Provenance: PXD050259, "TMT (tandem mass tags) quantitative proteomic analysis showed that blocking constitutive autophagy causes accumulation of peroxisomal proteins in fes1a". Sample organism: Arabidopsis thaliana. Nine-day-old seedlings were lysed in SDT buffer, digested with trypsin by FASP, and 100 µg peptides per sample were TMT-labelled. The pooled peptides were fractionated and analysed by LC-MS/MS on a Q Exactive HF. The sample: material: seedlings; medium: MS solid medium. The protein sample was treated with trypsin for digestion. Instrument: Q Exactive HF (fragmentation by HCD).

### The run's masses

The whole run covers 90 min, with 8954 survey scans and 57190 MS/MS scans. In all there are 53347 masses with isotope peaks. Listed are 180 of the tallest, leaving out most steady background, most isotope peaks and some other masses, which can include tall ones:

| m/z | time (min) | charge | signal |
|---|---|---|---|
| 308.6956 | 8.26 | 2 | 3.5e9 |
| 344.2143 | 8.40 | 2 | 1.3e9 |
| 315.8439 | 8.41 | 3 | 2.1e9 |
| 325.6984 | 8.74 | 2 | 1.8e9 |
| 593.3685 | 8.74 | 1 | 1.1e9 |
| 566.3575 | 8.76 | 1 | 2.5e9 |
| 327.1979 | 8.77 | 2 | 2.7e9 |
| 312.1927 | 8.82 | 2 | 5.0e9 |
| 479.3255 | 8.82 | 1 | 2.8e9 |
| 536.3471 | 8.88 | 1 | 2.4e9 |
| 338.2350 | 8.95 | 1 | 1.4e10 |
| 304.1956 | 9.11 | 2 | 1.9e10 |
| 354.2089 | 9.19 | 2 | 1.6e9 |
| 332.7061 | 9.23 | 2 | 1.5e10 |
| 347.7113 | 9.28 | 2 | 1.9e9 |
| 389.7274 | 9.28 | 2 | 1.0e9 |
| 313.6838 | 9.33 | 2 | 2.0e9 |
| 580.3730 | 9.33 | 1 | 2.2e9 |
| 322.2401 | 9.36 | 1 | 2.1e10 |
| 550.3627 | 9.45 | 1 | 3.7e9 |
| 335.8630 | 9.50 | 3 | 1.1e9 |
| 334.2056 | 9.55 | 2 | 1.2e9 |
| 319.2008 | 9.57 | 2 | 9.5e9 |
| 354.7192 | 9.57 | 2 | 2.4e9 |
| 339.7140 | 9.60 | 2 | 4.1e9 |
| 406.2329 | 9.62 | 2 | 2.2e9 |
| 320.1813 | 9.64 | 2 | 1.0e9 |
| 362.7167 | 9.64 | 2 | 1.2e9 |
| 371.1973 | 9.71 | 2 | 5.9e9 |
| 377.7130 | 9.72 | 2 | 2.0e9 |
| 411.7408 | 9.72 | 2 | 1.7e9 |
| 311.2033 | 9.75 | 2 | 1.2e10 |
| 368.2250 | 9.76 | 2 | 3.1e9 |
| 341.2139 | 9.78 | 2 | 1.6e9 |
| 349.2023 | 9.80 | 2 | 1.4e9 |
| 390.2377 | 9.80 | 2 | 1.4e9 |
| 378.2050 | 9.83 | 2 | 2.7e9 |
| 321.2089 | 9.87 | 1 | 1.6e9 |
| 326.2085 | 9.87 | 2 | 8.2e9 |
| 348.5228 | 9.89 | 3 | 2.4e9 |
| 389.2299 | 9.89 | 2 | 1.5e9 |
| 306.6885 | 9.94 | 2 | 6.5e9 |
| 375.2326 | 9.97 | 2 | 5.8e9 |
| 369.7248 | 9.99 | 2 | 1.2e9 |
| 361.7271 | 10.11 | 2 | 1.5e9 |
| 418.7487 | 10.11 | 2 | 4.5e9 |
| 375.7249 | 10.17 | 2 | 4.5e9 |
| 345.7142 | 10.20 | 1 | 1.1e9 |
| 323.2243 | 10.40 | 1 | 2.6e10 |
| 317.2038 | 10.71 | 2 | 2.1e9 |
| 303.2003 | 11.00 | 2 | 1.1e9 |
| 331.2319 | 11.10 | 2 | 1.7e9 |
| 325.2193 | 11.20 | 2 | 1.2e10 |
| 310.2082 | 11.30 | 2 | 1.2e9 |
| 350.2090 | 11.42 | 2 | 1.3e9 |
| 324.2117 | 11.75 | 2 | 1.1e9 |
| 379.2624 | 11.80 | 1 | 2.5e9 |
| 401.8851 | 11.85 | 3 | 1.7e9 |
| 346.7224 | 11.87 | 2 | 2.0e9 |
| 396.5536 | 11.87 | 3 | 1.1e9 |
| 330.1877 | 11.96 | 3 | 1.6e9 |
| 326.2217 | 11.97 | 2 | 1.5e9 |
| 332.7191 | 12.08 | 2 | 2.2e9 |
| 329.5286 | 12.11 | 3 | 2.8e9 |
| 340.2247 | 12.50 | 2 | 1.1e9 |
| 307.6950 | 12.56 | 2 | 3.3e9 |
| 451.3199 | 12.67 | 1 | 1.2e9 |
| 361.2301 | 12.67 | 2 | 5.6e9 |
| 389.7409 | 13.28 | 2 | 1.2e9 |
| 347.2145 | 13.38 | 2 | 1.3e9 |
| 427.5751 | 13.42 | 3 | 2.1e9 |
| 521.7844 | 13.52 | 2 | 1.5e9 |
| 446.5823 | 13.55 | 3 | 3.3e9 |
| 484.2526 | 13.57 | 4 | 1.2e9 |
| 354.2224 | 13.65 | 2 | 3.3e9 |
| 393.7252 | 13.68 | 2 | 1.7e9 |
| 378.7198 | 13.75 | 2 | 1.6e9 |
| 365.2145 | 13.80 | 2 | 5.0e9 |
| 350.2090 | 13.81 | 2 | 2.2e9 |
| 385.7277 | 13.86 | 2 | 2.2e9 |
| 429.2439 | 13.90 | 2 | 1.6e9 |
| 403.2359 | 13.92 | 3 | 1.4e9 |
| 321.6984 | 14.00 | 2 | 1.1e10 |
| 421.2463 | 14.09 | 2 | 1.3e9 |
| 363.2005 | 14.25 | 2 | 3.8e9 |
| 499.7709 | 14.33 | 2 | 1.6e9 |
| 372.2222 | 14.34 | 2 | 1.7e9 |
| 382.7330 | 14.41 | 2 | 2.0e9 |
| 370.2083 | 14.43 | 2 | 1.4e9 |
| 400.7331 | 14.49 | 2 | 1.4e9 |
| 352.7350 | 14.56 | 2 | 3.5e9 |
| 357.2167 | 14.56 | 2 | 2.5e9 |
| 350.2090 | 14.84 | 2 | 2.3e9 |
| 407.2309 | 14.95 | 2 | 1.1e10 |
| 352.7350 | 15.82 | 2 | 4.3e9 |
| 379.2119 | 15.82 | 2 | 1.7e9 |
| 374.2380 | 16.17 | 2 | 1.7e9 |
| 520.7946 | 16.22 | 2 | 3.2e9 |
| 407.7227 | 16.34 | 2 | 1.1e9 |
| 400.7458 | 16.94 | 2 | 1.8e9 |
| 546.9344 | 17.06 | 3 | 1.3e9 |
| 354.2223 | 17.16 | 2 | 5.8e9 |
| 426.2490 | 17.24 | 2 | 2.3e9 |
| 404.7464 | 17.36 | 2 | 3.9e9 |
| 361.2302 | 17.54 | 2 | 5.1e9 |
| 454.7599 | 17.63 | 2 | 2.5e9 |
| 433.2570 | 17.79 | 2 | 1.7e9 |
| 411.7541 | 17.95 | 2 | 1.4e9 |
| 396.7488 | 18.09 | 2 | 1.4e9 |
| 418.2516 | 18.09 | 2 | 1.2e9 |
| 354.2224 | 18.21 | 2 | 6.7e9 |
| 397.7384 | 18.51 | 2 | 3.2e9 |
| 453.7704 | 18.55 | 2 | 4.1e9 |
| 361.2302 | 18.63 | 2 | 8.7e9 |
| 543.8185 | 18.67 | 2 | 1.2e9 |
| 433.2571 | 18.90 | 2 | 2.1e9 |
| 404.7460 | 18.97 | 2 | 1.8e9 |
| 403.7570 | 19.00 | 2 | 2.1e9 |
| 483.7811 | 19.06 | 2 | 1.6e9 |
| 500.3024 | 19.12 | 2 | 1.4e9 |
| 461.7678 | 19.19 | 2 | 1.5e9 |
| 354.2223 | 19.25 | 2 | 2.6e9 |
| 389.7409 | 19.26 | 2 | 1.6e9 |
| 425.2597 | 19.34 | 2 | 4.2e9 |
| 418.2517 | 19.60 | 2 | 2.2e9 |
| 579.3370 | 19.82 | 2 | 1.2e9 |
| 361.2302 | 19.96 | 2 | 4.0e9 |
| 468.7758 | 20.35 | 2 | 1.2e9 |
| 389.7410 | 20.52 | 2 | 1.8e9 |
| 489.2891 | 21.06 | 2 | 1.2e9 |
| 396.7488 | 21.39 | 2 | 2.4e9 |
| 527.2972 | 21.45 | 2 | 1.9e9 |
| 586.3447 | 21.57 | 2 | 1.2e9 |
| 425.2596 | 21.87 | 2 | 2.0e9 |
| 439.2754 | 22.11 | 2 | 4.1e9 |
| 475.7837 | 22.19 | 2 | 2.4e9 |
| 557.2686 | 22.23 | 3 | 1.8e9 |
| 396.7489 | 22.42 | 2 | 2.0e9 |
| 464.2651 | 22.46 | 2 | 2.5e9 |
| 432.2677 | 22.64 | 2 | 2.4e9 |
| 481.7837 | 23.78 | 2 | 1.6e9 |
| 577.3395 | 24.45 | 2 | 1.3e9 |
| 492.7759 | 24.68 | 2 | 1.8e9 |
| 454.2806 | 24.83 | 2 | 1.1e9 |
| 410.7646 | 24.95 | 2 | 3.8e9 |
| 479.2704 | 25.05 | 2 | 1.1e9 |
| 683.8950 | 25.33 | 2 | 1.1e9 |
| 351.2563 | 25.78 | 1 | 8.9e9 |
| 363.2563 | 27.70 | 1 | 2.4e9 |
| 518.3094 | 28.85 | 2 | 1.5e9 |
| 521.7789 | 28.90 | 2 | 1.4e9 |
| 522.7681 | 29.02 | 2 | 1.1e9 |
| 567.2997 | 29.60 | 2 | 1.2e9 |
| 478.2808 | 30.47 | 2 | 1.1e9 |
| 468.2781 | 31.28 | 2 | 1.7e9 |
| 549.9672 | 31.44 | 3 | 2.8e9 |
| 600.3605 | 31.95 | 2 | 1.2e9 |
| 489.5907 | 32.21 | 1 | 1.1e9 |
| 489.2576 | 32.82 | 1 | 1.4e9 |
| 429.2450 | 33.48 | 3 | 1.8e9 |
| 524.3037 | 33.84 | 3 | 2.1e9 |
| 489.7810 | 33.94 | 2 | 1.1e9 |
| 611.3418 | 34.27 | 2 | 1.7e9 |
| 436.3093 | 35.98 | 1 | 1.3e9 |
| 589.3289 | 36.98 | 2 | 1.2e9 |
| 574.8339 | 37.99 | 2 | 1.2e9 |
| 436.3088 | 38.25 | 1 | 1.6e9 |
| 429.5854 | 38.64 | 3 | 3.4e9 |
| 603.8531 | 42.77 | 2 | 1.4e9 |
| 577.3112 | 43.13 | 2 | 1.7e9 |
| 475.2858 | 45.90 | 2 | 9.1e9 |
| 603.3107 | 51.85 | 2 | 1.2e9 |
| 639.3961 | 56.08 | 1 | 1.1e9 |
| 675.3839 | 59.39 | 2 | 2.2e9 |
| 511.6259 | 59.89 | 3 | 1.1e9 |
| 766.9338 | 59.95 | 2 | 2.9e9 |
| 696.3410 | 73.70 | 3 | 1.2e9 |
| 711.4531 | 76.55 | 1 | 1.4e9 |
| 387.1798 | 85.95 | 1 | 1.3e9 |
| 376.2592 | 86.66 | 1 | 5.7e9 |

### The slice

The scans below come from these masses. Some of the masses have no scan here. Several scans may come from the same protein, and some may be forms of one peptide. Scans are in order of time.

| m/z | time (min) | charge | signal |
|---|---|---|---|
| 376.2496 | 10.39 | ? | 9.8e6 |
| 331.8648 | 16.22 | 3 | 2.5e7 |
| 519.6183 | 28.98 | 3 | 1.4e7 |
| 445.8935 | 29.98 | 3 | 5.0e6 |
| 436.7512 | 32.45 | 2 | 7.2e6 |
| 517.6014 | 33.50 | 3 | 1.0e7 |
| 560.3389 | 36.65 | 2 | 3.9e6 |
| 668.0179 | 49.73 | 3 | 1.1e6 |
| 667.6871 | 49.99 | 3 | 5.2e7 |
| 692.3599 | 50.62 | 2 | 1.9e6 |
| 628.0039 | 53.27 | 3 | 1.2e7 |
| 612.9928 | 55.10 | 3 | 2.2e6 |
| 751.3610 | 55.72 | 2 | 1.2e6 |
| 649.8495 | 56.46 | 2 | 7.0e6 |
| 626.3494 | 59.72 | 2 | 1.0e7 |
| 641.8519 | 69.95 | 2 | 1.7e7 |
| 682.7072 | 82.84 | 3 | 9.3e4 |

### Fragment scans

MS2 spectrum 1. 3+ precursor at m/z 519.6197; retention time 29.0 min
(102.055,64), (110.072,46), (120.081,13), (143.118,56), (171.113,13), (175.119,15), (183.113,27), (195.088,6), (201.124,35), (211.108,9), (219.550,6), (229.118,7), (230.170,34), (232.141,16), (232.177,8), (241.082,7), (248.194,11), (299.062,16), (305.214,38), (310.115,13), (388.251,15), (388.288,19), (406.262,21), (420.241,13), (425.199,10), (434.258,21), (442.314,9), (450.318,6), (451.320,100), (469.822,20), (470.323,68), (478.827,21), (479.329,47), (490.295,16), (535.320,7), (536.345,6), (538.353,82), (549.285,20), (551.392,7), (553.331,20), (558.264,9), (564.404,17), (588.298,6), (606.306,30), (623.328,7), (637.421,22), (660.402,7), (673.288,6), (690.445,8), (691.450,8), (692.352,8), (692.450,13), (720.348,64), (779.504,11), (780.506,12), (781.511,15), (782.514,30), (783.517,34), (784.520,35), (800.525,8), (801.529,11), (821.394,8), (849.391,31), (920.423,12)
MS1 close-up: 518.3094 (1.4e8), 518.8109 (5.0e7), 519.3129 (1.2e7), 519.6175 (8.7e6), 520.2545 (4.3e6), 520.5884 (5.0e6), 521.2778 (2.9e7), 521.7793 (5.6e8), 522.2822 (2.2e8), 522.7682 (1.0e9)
Interpreted peaks:
| m/z | ion |
|---|---|
| 102.055 | immonium E |
| 305.214 | whole tag |
| 406.262 | a1 |
| 434.258 | b1 |
| 451.320 | y1 |
| 538.353 | y2 |
| 549.285 | b2 |
| 588.298 | b3-H2O |
| 606.306 | b3 |
| 637.421 | y3 |
| 690.445 | y4-H2O |
| 692.352 | a4 |
| 720.348 | b4 |
| 821.394 | a5 |
| 849.391 | b5 |
| 920.423 | b6 |
Putative peptide: (tmtpro)-EDGNEAVSK(tmtpro)
Probability correct: 99%

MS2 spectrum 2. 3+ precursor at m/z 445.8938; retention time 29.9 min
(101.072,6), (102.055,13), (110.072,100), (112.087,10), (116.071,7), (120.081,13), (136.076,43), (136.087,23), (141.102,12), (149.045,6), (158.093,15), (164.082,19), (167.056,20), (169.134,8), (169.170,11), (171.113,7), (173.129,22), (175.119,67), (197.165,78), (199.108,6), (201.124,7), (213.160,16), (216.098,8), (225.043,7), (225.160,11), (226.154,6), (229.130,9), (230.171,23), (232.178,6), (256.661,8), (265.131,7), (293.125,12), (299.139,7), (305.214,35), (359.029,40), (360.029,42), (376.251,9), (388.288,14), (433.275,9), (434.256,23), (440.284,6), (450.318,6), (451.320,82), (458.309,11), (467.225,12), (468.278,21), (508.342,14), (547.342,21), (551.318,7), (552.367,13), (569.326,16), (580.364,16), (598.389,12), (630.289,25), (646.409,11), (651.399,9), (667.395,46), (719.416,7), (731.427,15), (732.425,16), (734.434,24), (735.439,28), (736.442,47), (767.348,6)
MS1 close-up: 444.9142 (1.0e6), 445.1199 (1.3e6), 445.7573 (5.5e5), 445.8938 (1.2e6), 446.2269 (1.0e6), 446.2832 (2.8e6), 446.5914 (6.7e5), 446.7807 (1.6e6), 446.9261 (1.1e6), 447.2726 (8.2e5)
Interpreted peaks:
| m/z | ion |
|---|---|
| 102.055 | immonium E |
| 110.072 | immonium H |
| 112.087 | immonium R-NH3 |
| 136.076 | immonium Y |
| 158.093 | y1-NH3 |
| 175.119 | y1 |
| 305.214 | whole tag |
| 440.284 | a1 |
| 467.225 | y3 |
| 468.278 | b1 |
| 551.318 | b2-H2O |
| 569.326 | b2 |
| 630.289 | y4 |
| 767.348 | y5 |
Putative peptide: (tmtpro)-YTHYYER
Probability correct: 98%

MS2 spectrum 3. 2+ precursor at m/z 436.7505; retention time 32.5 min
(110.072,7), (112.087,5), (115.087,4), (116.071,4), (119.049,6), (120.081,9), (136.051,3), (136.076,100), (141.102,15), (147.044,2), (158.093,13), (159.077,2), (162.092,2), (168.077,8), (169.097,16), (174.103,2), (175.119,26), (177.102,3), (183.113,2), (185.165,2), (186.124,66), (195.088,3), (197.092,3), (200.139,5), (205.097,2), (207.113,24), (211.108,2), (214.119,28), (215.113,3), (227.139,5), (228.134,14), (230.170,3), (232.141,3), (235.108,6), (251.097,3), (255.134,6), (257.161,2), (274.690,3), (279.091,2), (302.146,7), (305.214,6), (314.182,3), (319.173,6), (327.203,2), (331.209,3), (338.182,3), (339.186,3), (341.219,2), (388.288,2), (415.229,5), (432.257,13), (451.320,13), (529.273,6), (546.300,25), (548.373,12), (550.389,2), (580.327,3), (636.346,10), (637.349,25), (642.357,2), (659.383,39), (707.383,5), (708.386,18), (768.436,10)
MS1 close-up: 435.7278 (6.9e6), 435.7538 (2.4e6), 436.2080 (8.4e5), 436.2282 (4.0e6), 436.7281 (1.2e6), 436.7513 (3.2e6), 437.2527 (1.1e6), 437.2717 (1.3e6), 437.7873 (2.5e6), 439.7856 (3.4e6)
Interpreted peaks:
| m/z | ion |
|---|---|
| 112.087 | immonium R-NH3 |
| 158.093 | y1-NH3 |
| 175.119 | y1 |
| 186.124 | a2 |
| 197.092 | b2-NH3 |
| 214.119 | b2 |
| 215.113 | y2-NH3 |
| 232.141 | y2 |
| 302.146 | y3-NH3 |
| 319.173 | y3 |
| 327.203 | b3 |
| 341.219 | internal-INL |
| 415.229 | y4-NH3 |
| 432.257 | y4 |
| 529.273 | y5-NH3 |
| 546.300 | y5 |
| 642.357 | y6-NH3 |
| 659.383 | y6 |
Putative peptide: NVINLSGR
Probability correct: 99%

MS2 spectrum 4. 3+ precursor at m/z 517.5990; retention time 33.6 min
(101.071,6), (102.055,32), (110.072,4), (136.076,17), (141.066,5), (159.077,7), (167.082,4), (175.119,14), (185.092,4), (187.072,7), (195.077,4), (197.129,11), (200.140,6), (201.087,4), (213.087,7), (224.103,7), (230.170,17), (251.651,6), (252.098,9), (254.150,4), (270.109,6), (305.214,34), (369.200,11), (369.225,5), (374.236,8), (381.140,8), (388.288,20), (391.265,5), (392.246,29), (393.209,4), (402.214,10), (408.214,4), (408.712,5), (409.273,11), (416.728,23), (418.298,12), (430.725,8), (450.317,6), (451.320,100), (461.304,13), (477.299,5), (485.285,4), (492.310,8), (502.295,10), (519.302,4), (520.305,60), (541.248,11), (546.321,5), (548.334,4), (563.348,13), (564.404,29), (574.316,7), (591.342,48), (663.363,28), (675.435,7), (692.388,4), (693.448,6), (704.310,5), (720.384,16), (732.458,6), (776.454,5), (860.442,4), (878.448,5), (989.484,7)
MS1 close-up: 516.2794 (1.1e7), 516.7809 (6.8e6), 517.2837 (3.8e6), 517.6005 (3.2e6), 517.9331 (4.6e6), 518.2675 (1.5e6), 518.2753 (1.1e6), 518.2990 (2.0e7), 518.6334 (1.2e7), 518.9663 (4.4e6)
Interpreted peaks:
| m/z | ion |
|---|---|
| 110.072 | immonium H |
| 136.076 | immonium Y |
| 175.119 | y1 |
| 305.214 | whole tag |
| 369.200 | y3 |
| 477.299 | b2 |
| 541.248 | y5 |
| 548.334 | b3 |
| 663.363 | b4 |
| 704.310 | y6 |
| 776.454 | b5 |
Putative peptide: (tmtpro)-TAADLAYGN(deam)GHR
Probability correct: 80%
Alternative assignments: another sequence or form [20%]

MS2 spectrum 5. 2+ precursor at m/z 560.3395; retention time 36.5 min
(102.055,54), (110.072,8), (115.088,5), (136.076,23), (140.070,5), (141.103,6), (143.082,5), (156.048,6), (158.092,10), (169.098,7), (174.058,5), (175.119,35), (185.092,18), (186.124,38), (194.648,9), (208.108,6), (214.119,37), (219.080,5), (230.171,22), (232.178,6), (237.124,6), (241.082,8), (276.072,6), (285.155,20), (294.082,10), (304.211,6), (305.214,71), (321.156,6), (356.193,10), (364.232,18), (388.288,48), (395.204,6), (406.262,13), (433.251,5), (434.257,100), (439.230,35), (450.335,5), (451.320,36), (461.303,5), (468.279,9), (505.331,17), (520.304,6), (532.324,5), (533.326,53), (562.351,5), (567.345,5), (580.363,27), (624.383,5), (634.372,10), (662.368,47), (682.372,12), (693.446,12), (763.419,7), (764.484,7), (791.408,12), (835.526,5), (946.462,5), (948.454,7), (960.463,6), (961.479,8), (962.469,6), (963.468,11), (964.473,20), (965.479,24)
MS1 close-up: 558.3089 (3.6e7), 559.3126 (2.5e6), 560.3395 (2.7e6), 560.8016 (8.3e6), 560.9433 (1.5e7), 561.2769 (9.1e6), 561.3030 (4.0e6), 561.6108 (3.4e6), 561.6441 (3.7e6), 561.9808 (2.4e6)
Interpreted peaks:
| m/z | ion |
|---|---|
| 102.055 | immonium E |
| 186.124 | a2 |
| 214.119 | b2 |
| 285.155 | b3 |
| 305.214 | whole tag |
| 356.193 | b4 |
| 451.320 | y1 |
| 562.351 | y2-H2O |
| 580.363 | y2 |
| 693.446 | y3 |
| 764.484 | y4 |
| 835.526 | y5 |
Putative peptide: NVAAAIEK(tmtpro)
Probability correct: 99%

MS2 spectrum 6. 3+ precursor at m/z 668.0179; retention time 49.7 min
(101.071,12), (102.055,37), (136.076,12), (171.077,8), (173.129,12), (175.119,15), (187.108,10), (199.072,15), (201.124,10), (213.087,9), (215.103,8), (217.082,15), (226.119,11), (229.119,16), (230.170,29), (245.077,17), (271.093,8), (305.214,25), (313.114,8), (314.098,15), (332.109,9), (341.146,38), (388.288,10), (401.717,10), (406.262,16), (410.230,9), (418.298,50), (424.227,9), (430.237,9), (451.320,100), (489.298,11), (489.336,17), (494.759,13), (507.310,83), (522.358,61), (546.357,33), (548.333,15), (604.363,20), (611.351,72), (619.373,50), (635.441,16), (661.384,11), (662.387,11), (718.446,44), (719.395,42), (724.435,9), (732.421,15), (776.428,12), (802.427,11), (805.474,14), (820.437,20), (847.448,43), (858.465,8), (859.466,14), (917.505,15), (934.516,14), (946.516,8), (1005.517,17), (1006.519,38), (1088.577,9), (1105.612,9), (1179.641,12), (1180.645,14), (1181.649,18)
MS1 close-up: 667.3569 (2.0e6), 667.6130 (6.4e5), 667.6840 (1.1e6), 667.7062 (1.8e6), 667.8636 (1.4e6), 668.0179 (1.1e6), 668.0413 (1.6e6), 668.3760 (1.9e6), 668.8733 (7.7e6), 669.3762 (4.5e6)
Interpreted peaks:
| m/z | ion |
|---|---|
| 101.071 | immonium Q |
| 102.055 | immonium E |
| 305.214 | whole tag |
| 314.098 | internal-DES-H2O |
| 332.109 | internal-DES |
| 341.146 | internal-PQD |
| 406.262 | b1 |
| 451.320 | y1 |
| 489.298 | b2-H2O |
| 507.310 | b2 |
| 604.363 | b3 |
| 611.351 | y2 |
| 724.435 | y3 |
| 732.421 | b4 |
| 847.448 | b5 |
| 946.516 | b6 |
Putative peptide: (tmtpro)-TTPQDVDESIC(cam)K(tmtpro) as its M+1 isotope
Probability correct: 99%

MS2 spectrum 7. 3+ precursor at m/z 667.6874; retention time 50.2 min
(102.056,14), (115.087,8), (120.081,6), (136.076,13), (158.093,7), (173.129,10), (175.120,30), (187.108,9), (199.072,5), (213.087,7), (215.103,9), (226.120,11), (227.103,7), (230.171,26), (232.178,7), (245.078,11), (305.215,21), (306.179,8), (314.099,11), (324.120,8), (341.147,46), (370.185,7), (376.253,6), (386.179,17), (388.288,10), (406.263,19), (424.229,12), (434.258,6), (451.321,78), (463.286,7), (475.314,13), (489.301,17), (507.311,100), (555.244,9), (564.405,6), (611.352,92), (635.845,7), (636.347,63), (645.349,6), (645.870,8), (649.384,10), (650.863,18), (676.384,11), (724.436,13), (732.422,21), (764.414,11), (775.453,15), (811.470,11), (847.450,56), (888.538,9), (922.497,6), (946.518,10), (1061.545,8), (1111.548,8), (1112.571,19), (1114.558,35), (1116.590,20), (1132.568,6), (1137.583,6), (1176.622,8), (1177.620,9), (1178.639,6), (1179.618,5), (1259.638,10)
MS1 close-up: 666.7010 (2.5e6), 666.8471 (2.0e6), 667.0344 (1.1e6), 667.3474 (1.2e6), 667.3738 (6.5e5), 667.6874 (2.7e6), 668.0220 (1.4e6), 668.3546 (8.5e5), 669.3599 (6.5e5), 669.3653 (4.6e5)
Interpreted peaks:
| m/z | ion |
|---|---|
| 102.056 | immonium E |
| 187.108 | internal-DV-CO |
| 215.103 | internal-DV |
| 226.120 | internal-PQ |
| 245.078 | internal-DE |
| 305.215 | whole tag |
| 306.179 | y2++ |
| 341.147 | internal-PQD |
| 406.263 | b1 |
| 451.321 | y1 |
| 489.301 | b2-H2O |
| 507.311 | b2 |
| 555.244 | internal-PQDVD |
| 611.352 | y2 |
| 724.436 | y3 |
| 732.422 | b4 |
| 811.470 | y4 |
| 847.450 | b5 |
| 922.497 | y5-H2O |
| 946.518 | b6 |
| 1061.545 | b7 |
| 1137.583 | y7-NH3 |
Putative peptide: (tmtpro)-TTPQDVDESIC(cam)K(tmtpro)
Probability correct: 99%

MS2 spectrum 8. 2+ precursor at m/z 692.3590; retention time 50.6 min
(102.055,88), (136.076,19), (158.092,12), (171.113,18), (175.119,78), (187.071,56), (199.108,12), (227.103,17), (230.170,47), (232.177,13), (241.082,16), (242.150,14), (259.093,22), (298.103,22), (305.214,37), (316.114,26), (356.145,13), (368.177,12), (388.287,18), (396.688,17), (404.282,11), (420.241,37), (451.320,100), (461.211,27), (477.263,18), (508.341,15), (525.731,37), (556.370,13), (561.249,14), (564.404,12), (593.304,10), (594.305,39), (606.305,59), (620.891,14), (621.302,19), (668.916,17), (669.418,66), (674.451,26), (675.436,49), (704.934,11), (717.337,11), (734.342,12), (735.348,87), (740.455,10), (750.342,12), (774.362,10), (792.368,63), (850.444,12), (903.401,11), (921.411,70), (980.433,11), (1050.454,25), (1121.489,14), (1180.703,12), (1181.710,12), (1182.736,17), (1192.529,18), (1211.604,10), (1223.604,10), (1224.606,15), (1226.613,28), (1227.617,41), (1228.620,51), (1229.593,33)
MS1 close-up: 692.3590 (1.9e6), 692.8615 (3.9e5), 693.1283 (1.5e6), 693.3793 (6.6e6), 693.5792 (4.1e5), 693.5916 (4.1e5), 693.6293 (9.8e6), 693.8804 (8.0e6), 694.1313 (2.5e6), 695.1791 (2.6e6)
Interpreted peaks:
| m/z | ion |
|---|---|
| 102.055 | immonium E |
| 158.092 | y1-NH3 |
| 175.119 | y1 |
| 305.214 | whole tag |
| 404.282 | b1 |
| 621.302 | y5 |
| 750.342 | y6 |
| 850.444 | b5 |
| 980.433 | y8 |
Putative peptide: (tmtpro)-VTEESLMDR
Probability correct: 90%

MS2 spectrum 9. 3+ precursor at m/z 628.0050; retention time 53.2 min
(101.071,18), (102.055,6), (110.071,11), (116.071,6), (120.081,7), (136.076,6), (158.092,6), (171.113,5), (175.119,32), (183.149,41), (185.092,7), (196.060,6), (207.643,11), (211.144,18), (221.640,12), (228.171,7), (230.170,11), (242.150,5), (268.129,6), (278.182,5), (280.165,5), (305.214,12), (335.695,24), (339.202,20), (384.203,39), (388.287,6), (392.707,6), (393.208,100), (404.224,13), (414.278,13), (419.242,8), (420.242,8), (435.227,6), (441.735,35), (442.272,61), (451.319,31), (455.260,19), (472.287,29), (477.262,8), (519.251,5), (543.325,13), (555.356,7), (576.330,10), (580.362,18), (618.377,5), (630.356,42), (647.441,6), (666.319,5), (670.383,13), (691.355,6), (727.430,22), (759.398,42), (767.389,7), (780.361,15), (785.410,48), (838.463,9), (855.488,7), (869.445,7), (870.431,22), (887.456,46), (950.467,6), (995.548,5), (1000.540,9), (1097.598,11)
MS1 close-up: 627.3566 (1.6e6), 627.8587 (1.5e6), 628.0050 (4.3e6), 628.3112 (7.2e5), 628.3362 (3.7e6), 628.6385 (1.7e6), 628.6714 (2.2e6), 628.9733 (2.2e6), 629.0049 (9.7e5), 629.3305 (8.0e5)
Interpreted peaks:
| m/z | ion |
|---|---|
| 101.071 | immonium Q |
| 102.055 | immonium E |
| 110.071 | immonium H |
| 158.092 | y1-NH3 |
| 175.119 | y1 |
| 183.149 | internal-PL-CO |
| 185.092 | internal-PS |
| 211.144 | internal-PL |
| 221.640 | b1++ |
| 242.150 | internal-LQ |
| 278.182 | b2++ |
| 305.214 | whole tag |
| 335.695 | b3++ |
| 339.202 | internal-PLQ |
| 384.203 | b4-H2O++ |
| 393.208 | b4++ |
| 414.278 | a1 |
| 435.227 | y8-H2O++ |
| 441.735 | b5++ |
| 442.272 | b1 |
| 455.260 | y4-NH3 |
| 472.287 | y4 |
| 543.325 | y5 |
| 555.356 | b2 |
| 630.356 | y6 |
| 670.383 | b3 |
| 759.398 | y7 |
| 785.410 | b4 |
| 869.445 | y8-H2O |
| 870.431 | y8-NH3 |
| 887.456 | y8 |
| 995.548 | b6 |
| 1000.540 | y9 |
| 1097.598 | y10 |
Putative peptide: (tmtpro)-HIDDPLQESAPSIR
Probability correct: 99%

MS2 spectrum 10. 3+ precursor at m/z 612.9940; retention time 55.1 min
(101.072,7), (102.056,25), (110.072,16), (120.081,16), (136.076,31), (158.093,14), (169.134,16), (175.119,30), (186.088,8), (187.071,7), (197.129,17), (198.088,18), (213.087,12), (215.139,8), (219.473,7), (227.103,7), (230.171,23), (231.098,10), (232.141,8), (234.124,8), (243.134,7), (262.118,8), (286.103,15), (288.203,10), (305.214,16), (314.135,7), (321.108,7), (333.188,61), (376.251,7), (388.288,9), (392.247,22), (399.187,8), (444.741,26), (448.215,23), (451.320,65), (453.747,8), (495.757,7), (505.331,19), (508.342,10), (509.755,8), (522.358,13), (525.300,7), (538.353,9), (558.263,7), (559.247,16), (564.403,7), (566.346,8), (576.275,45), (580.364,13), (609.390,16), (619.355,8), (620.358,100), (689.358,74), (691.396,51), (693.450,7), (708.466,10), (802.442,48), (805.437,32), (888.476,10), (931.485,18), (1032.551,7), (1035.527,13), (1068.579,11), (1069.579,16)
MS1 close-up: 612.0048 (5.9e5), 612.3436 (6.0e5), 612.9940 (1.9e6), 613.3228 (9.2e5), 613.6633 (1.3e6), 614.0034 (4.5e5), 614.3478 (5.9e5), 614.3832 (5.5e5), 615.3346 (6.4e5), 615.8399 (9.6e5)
Interpreted peaks:
| m/z | ion |
|---|---|
| 101.072 | immonium Q |
| 102.056 | immonium E |
| 158.093 | y1-NH3 |
| 175.119 | y1 |
| 186.088 | internal-AN |
| 187.071 | internal-DA |
| 213.087 | internal-TE-H2O |
| 215.139 | internal-EI-CO |
| 231.098 | internal-TE |
| 232.141 | y2 |
| 243.134 | internal-EI |
| 305.214 | whole tag |
| 333.188 | y3 |
| 392.247 | b1 |
| 448.215 | y4 |
| 505.331 | b2 |
| 558.263 | y5-H2O |
| 559.247 | y5-NH3 |
| 576.275 | y5 |
| 620.358 | b3 |
| 689.358 | y6 |
| 691.396 | b4 |
| 802.442 | y7 |
| 805.437 | b5 |
| 888.476 | b6-H2O |
| 931.485 | y8 |
| 1035.527 | b7 |
Putative peptide: (tmtpro)-SLDANTEIIQDTGR
Probability correct: 99%

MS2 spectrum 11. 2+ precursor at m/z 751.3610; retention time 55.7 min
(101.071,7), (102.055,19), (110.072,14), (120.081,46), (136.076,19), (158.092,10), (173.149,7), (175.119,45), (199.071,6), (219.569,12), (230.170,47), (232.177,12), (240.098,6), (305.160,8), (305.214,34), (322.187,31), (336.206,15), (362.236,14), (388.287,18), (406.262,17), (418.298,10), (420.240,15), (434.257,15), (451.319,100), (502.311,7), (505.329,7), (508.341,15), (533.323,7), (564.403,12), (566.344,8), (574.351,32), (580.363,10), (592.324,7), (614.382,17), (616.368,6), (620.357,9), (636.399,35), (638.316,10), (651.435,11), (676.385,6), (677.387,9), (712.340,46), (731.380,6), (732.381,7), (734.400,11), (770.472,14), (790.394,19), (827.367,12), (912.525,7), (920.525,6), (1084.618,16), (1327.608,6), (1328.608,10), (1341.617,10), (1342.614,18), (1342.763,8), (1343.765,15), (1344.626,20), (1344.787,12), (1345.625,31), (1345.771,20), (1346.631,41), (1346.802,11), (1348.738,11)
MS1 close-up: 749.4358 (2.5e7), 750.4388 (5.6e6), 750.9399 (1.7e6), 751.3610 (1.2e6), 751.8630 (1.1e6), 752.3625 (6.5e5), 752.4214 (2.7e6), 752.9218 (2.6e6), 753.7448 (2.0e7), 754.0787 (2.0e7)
Interpreted peaks:
| m/z | ion |
|---|---|
| 102.055 | immonium E |
| 120.081 | immonium F |
| 158.092 | y1-NH3 |
| 175.119 | y1 |
| 305.160 | y2-NH3 |
| 305.214 | whole tag |
| 322.187 | y2 |
| 362.236 | b1 |
| 712.340 | y5 |
| 790.394 | b5 |
| 827.367 | y6 |
| 1327.608 | b9 |
Putative peptide: (tmtpro)-GPSEDFNEFR
Probability correct: 90%

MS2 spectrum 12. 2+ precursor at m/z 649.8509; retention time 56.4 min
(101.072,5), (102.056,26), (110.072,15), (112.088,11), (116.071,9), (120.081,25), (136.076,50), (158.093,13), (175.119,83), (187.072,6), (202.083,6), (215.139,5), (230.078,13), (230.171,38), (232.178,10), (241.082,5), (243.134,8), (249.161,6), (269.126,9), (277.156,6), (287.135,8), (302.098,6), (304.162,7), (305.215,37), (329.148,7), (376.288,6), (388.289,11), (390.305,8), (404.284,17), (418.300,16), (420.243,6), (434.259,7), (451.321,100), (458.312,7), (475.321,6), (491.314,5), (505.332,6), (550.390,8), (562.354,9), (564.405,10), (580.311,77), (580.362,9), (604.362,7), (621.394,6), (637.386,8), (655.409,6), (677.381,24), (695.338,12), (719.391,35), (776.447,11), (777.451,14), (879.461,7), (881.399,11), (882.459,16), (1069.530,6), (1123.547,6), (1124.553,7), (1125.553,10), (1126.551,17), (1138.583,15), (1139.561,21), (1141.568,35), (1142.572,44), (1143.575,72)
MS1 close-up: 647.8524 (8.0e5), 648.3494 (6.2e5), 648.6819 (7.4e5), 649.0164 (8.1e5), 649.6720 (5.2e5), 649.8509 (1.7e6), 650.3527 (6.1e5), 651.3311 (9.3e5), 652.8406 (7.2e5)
Interpreted peaks:
| m/z | ion |
|---|---|
| 102.056 | immonium E |
| 112.088 | immonium R-NH3 |
| 136.076 | immonium Y |
| 158.093 | y1-NH3 |
| 175.119 | y1 |
| 287.135 | y2-NH3 |
| 302.098 | internal-GED |
| 304.162 | y2 |
| 305.215 | whole tag |
| 390.305 | a1 |
| 418.300 | b1 |
| 475.321 | b2 |
| 580.311 | y4 |
| 604.362 | b3 |
| 695.338 | y5 |
| 719.391 | b4 |
| 881.399 | y7 |
| 882.459 | b5 |
Putative peptide: (tmtpro)-LGEDYLER
Probability correct: 99%

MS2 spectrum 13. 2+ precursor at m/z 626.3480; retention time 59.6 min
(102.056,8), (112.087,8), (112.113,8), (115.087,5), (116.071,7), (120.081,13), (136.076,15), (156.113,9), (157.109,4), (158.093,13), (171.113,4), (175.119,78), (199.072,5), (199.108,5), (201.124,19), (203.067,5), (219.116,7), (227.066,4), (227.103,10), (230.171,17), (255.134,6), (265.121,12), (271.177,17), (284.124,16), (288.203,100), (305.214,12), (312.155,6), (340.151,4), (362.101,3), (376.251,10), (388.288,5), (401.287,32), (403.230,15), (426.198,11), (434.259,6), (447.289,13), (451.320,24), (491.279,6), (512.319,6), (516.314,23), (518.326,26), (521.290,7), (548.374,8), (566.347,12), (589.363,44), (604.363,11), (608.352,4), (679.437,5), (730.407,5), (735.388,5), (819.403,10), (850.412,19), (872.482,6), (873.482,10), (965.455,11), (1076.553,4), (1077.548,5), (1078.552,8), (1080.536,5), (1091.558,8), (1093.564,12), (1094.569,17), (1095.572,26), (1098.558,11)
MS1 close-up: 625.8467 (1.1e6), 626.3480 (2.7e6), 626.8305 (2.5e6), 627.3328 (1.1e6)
Interpreted peaks:
| m/z | ion |
|---|---|
| 102.056 | immonium E |
| 112.087 | immonium R-NH3 |
| 157.109 | y1-H2O |
| 158.093 | y1-NH3 |
| 175.119 | y1 |
| 271.177 | y2-NH3 |
| 288.203 | y2 |
| 305.214 | whole tag |
| 401.287 | y3 |
| 516.314 | y4 |
| 521.290 | b2 |
| 730.407 | y6 |
| 735.388 | b4 |
| 850.412 | b5 |
Putative peptide: (tmtpro)-SEVDDLLR as its M+1 isotope
Probability correct: 98%

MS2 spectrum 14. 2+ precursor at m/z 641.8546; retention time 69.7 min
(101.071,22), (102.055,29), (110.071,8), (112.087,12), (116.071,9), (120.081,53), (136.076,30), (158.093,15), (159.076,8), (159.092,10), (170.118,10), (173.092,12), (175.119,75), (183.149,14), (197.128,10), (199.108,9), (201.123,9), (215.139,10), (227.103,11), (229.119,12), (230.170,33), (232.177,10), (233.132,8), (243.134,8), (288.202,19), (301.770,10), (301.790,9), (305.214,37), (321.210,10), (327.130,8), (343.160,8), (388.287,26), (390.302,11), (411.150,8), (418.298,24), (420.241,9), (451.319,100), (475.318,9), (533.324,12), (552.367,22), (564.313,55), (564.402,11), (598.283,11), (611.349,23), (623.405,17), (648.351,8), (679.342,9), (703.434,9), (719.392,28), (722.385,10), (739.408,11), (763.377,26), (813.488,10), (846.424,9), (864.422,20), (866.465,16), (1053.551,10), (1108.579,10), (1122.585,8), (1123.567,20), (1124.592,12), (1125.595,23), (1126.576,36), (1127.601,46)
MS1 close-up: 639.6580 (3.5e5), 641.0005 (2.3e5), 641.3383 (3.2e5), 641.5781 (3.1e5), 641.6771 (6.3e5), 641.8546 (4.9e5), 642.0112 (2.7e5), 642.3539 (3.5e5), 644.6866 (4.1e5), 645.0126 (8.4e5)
Interpreted peaks:
| m/z | ion |
|---|---|
| 102.055 | immonium E |
| 112.087 | immonium R-NH3 |
| 120.081 | immonium F |
| 158.093 | y1-NH3 |
| 175.119 | y1 |
| 305.214 | whole tag |
| 390.302 | a1 |
| 418.298 | b1 |
| 475.318 | b2 |
| 564.313 | y4 |
| 679.342 | y5 |
| 719.392 | b4 |
| 866.465 | b5 |
| 1108.579 | b7 |
Putative peptide: (tmtpro)-LGEDFLER
Probability correct: 85%
Alternative assignments: another sequence or form [15%]

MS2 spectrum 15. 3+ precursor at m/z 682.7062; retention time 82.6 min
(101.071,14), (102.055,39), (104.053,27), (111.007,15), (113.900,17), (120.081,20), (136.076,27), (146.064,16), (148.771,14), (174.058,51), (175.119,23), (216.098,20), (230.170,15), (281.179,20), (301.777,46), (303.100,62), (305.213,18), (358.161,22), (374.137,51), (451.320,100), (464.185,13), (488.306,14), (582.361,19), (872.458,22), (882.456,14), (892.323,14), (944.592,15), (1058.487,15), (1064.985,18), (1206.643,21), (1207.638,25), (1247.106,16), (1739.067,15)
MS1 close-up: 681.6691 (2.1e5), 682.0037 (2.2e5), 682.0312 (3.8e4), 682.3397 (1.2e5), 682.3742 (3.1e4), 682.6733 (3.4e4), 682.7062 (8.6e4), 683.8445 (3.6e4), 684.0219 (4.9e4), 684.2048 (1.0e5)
Interpreted peaks: none
Putative peptide: unidentified

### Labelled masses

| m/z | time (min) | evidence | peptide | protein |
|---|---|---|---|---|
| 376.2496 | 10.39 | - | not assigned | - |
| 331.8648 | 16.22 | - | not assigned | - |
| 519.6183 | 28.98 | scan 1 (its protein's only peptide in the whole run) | (tmtpro)-EDGNEAVSK(tmtpro) | OPR1 (rests on one peptide) |
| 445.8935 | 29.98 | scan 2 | (tmtpro)-YTHYYER | RBR-type E3 ubiquitin transferase (A0A7G2E2L5) (or a close relative) |
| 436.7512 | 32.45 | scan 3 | NVINLSGR | Alpha/beta-Hydrolases superfamily protein (F4JBL2) |
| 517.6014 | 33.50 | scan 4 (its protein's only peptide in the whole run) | (tmtpro)-TAADLAYGN(deam)GHR (uncertain) | CAMTA2, if the peptide is right (rests on one peptide) |
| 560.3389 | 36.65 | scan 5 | NVAAAIEK(tmtpro) | a variant or close relative of Alpha/beta-Hydrolases superfamily protein (F4JBL2) |
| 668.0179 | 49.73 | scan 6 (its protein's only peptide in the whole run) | (tmtpro)-TTPQDVDESIC(cam)K(tmtpro) as its M+1 isotope | RPS13A (rests on one peptide) |
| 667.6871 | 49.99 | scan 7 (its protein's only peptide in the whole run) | (tmtpro)-TTPQDVDESIC(cam)K(tmtpro) | RPS13A (rests on one peptide) |
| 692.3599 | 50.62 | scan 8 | (tmtpro)-VTEESLMDR | Alpha/beta-Hydrolases superfamily protein (F4JBL2) |
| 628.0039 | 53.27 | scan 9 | (tmtpro)-HIDDPLQESAPSIR | RBR-type E3 ubiquitin transferase (A0A7G2E2L5) |
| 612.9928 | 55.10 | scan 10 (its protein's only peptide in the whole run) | (tmtpro)-SLDANTEIIQDTGR | F3I6.21 (rests on one peptide) |
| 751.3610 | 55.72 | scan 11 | (tmtpro)-GPSEDFNEFR | RBR-type E3 ubiquitin transferase (A0A7G2E2L5) |
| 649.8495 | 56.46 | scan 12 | (tmtpro)-LGEDYLER | a variant or close relative of Alpha/beta-Hydrolases superfamily protein (F4JBL2) |
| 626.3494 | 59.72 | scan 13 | (tmtpro)-SEVDDLLR as its M+1 isotope | RBR-type E3 ubiquitin transferase (A0A7G2E2L5) |
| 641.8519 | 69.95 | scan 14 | (tmtpro)-LGEDFLER | Alpha/beta-Hydrolases superfamily protein (F4JBL2) |
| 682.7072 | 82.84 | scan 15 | not assigned | - |

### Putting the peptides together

- Scans 2, 9, 11 and 13: 4 peptides of RBR-type E3 ubiquitin transferase (AT9943_LOCUS4682, A0A7G2E2L5). These scans cover residues 1197-1204, 1270-1283, 1699-1705 and 1810-1819 of its 1904 residues. 1 of the peptides could also come from a close relative.
- Scans 3, 5, 8, 12 and 14: 5 peptides of Alpha/beta-Hydrolases superfamily protein (At3g47560, F4JBL2) or of its close relatives.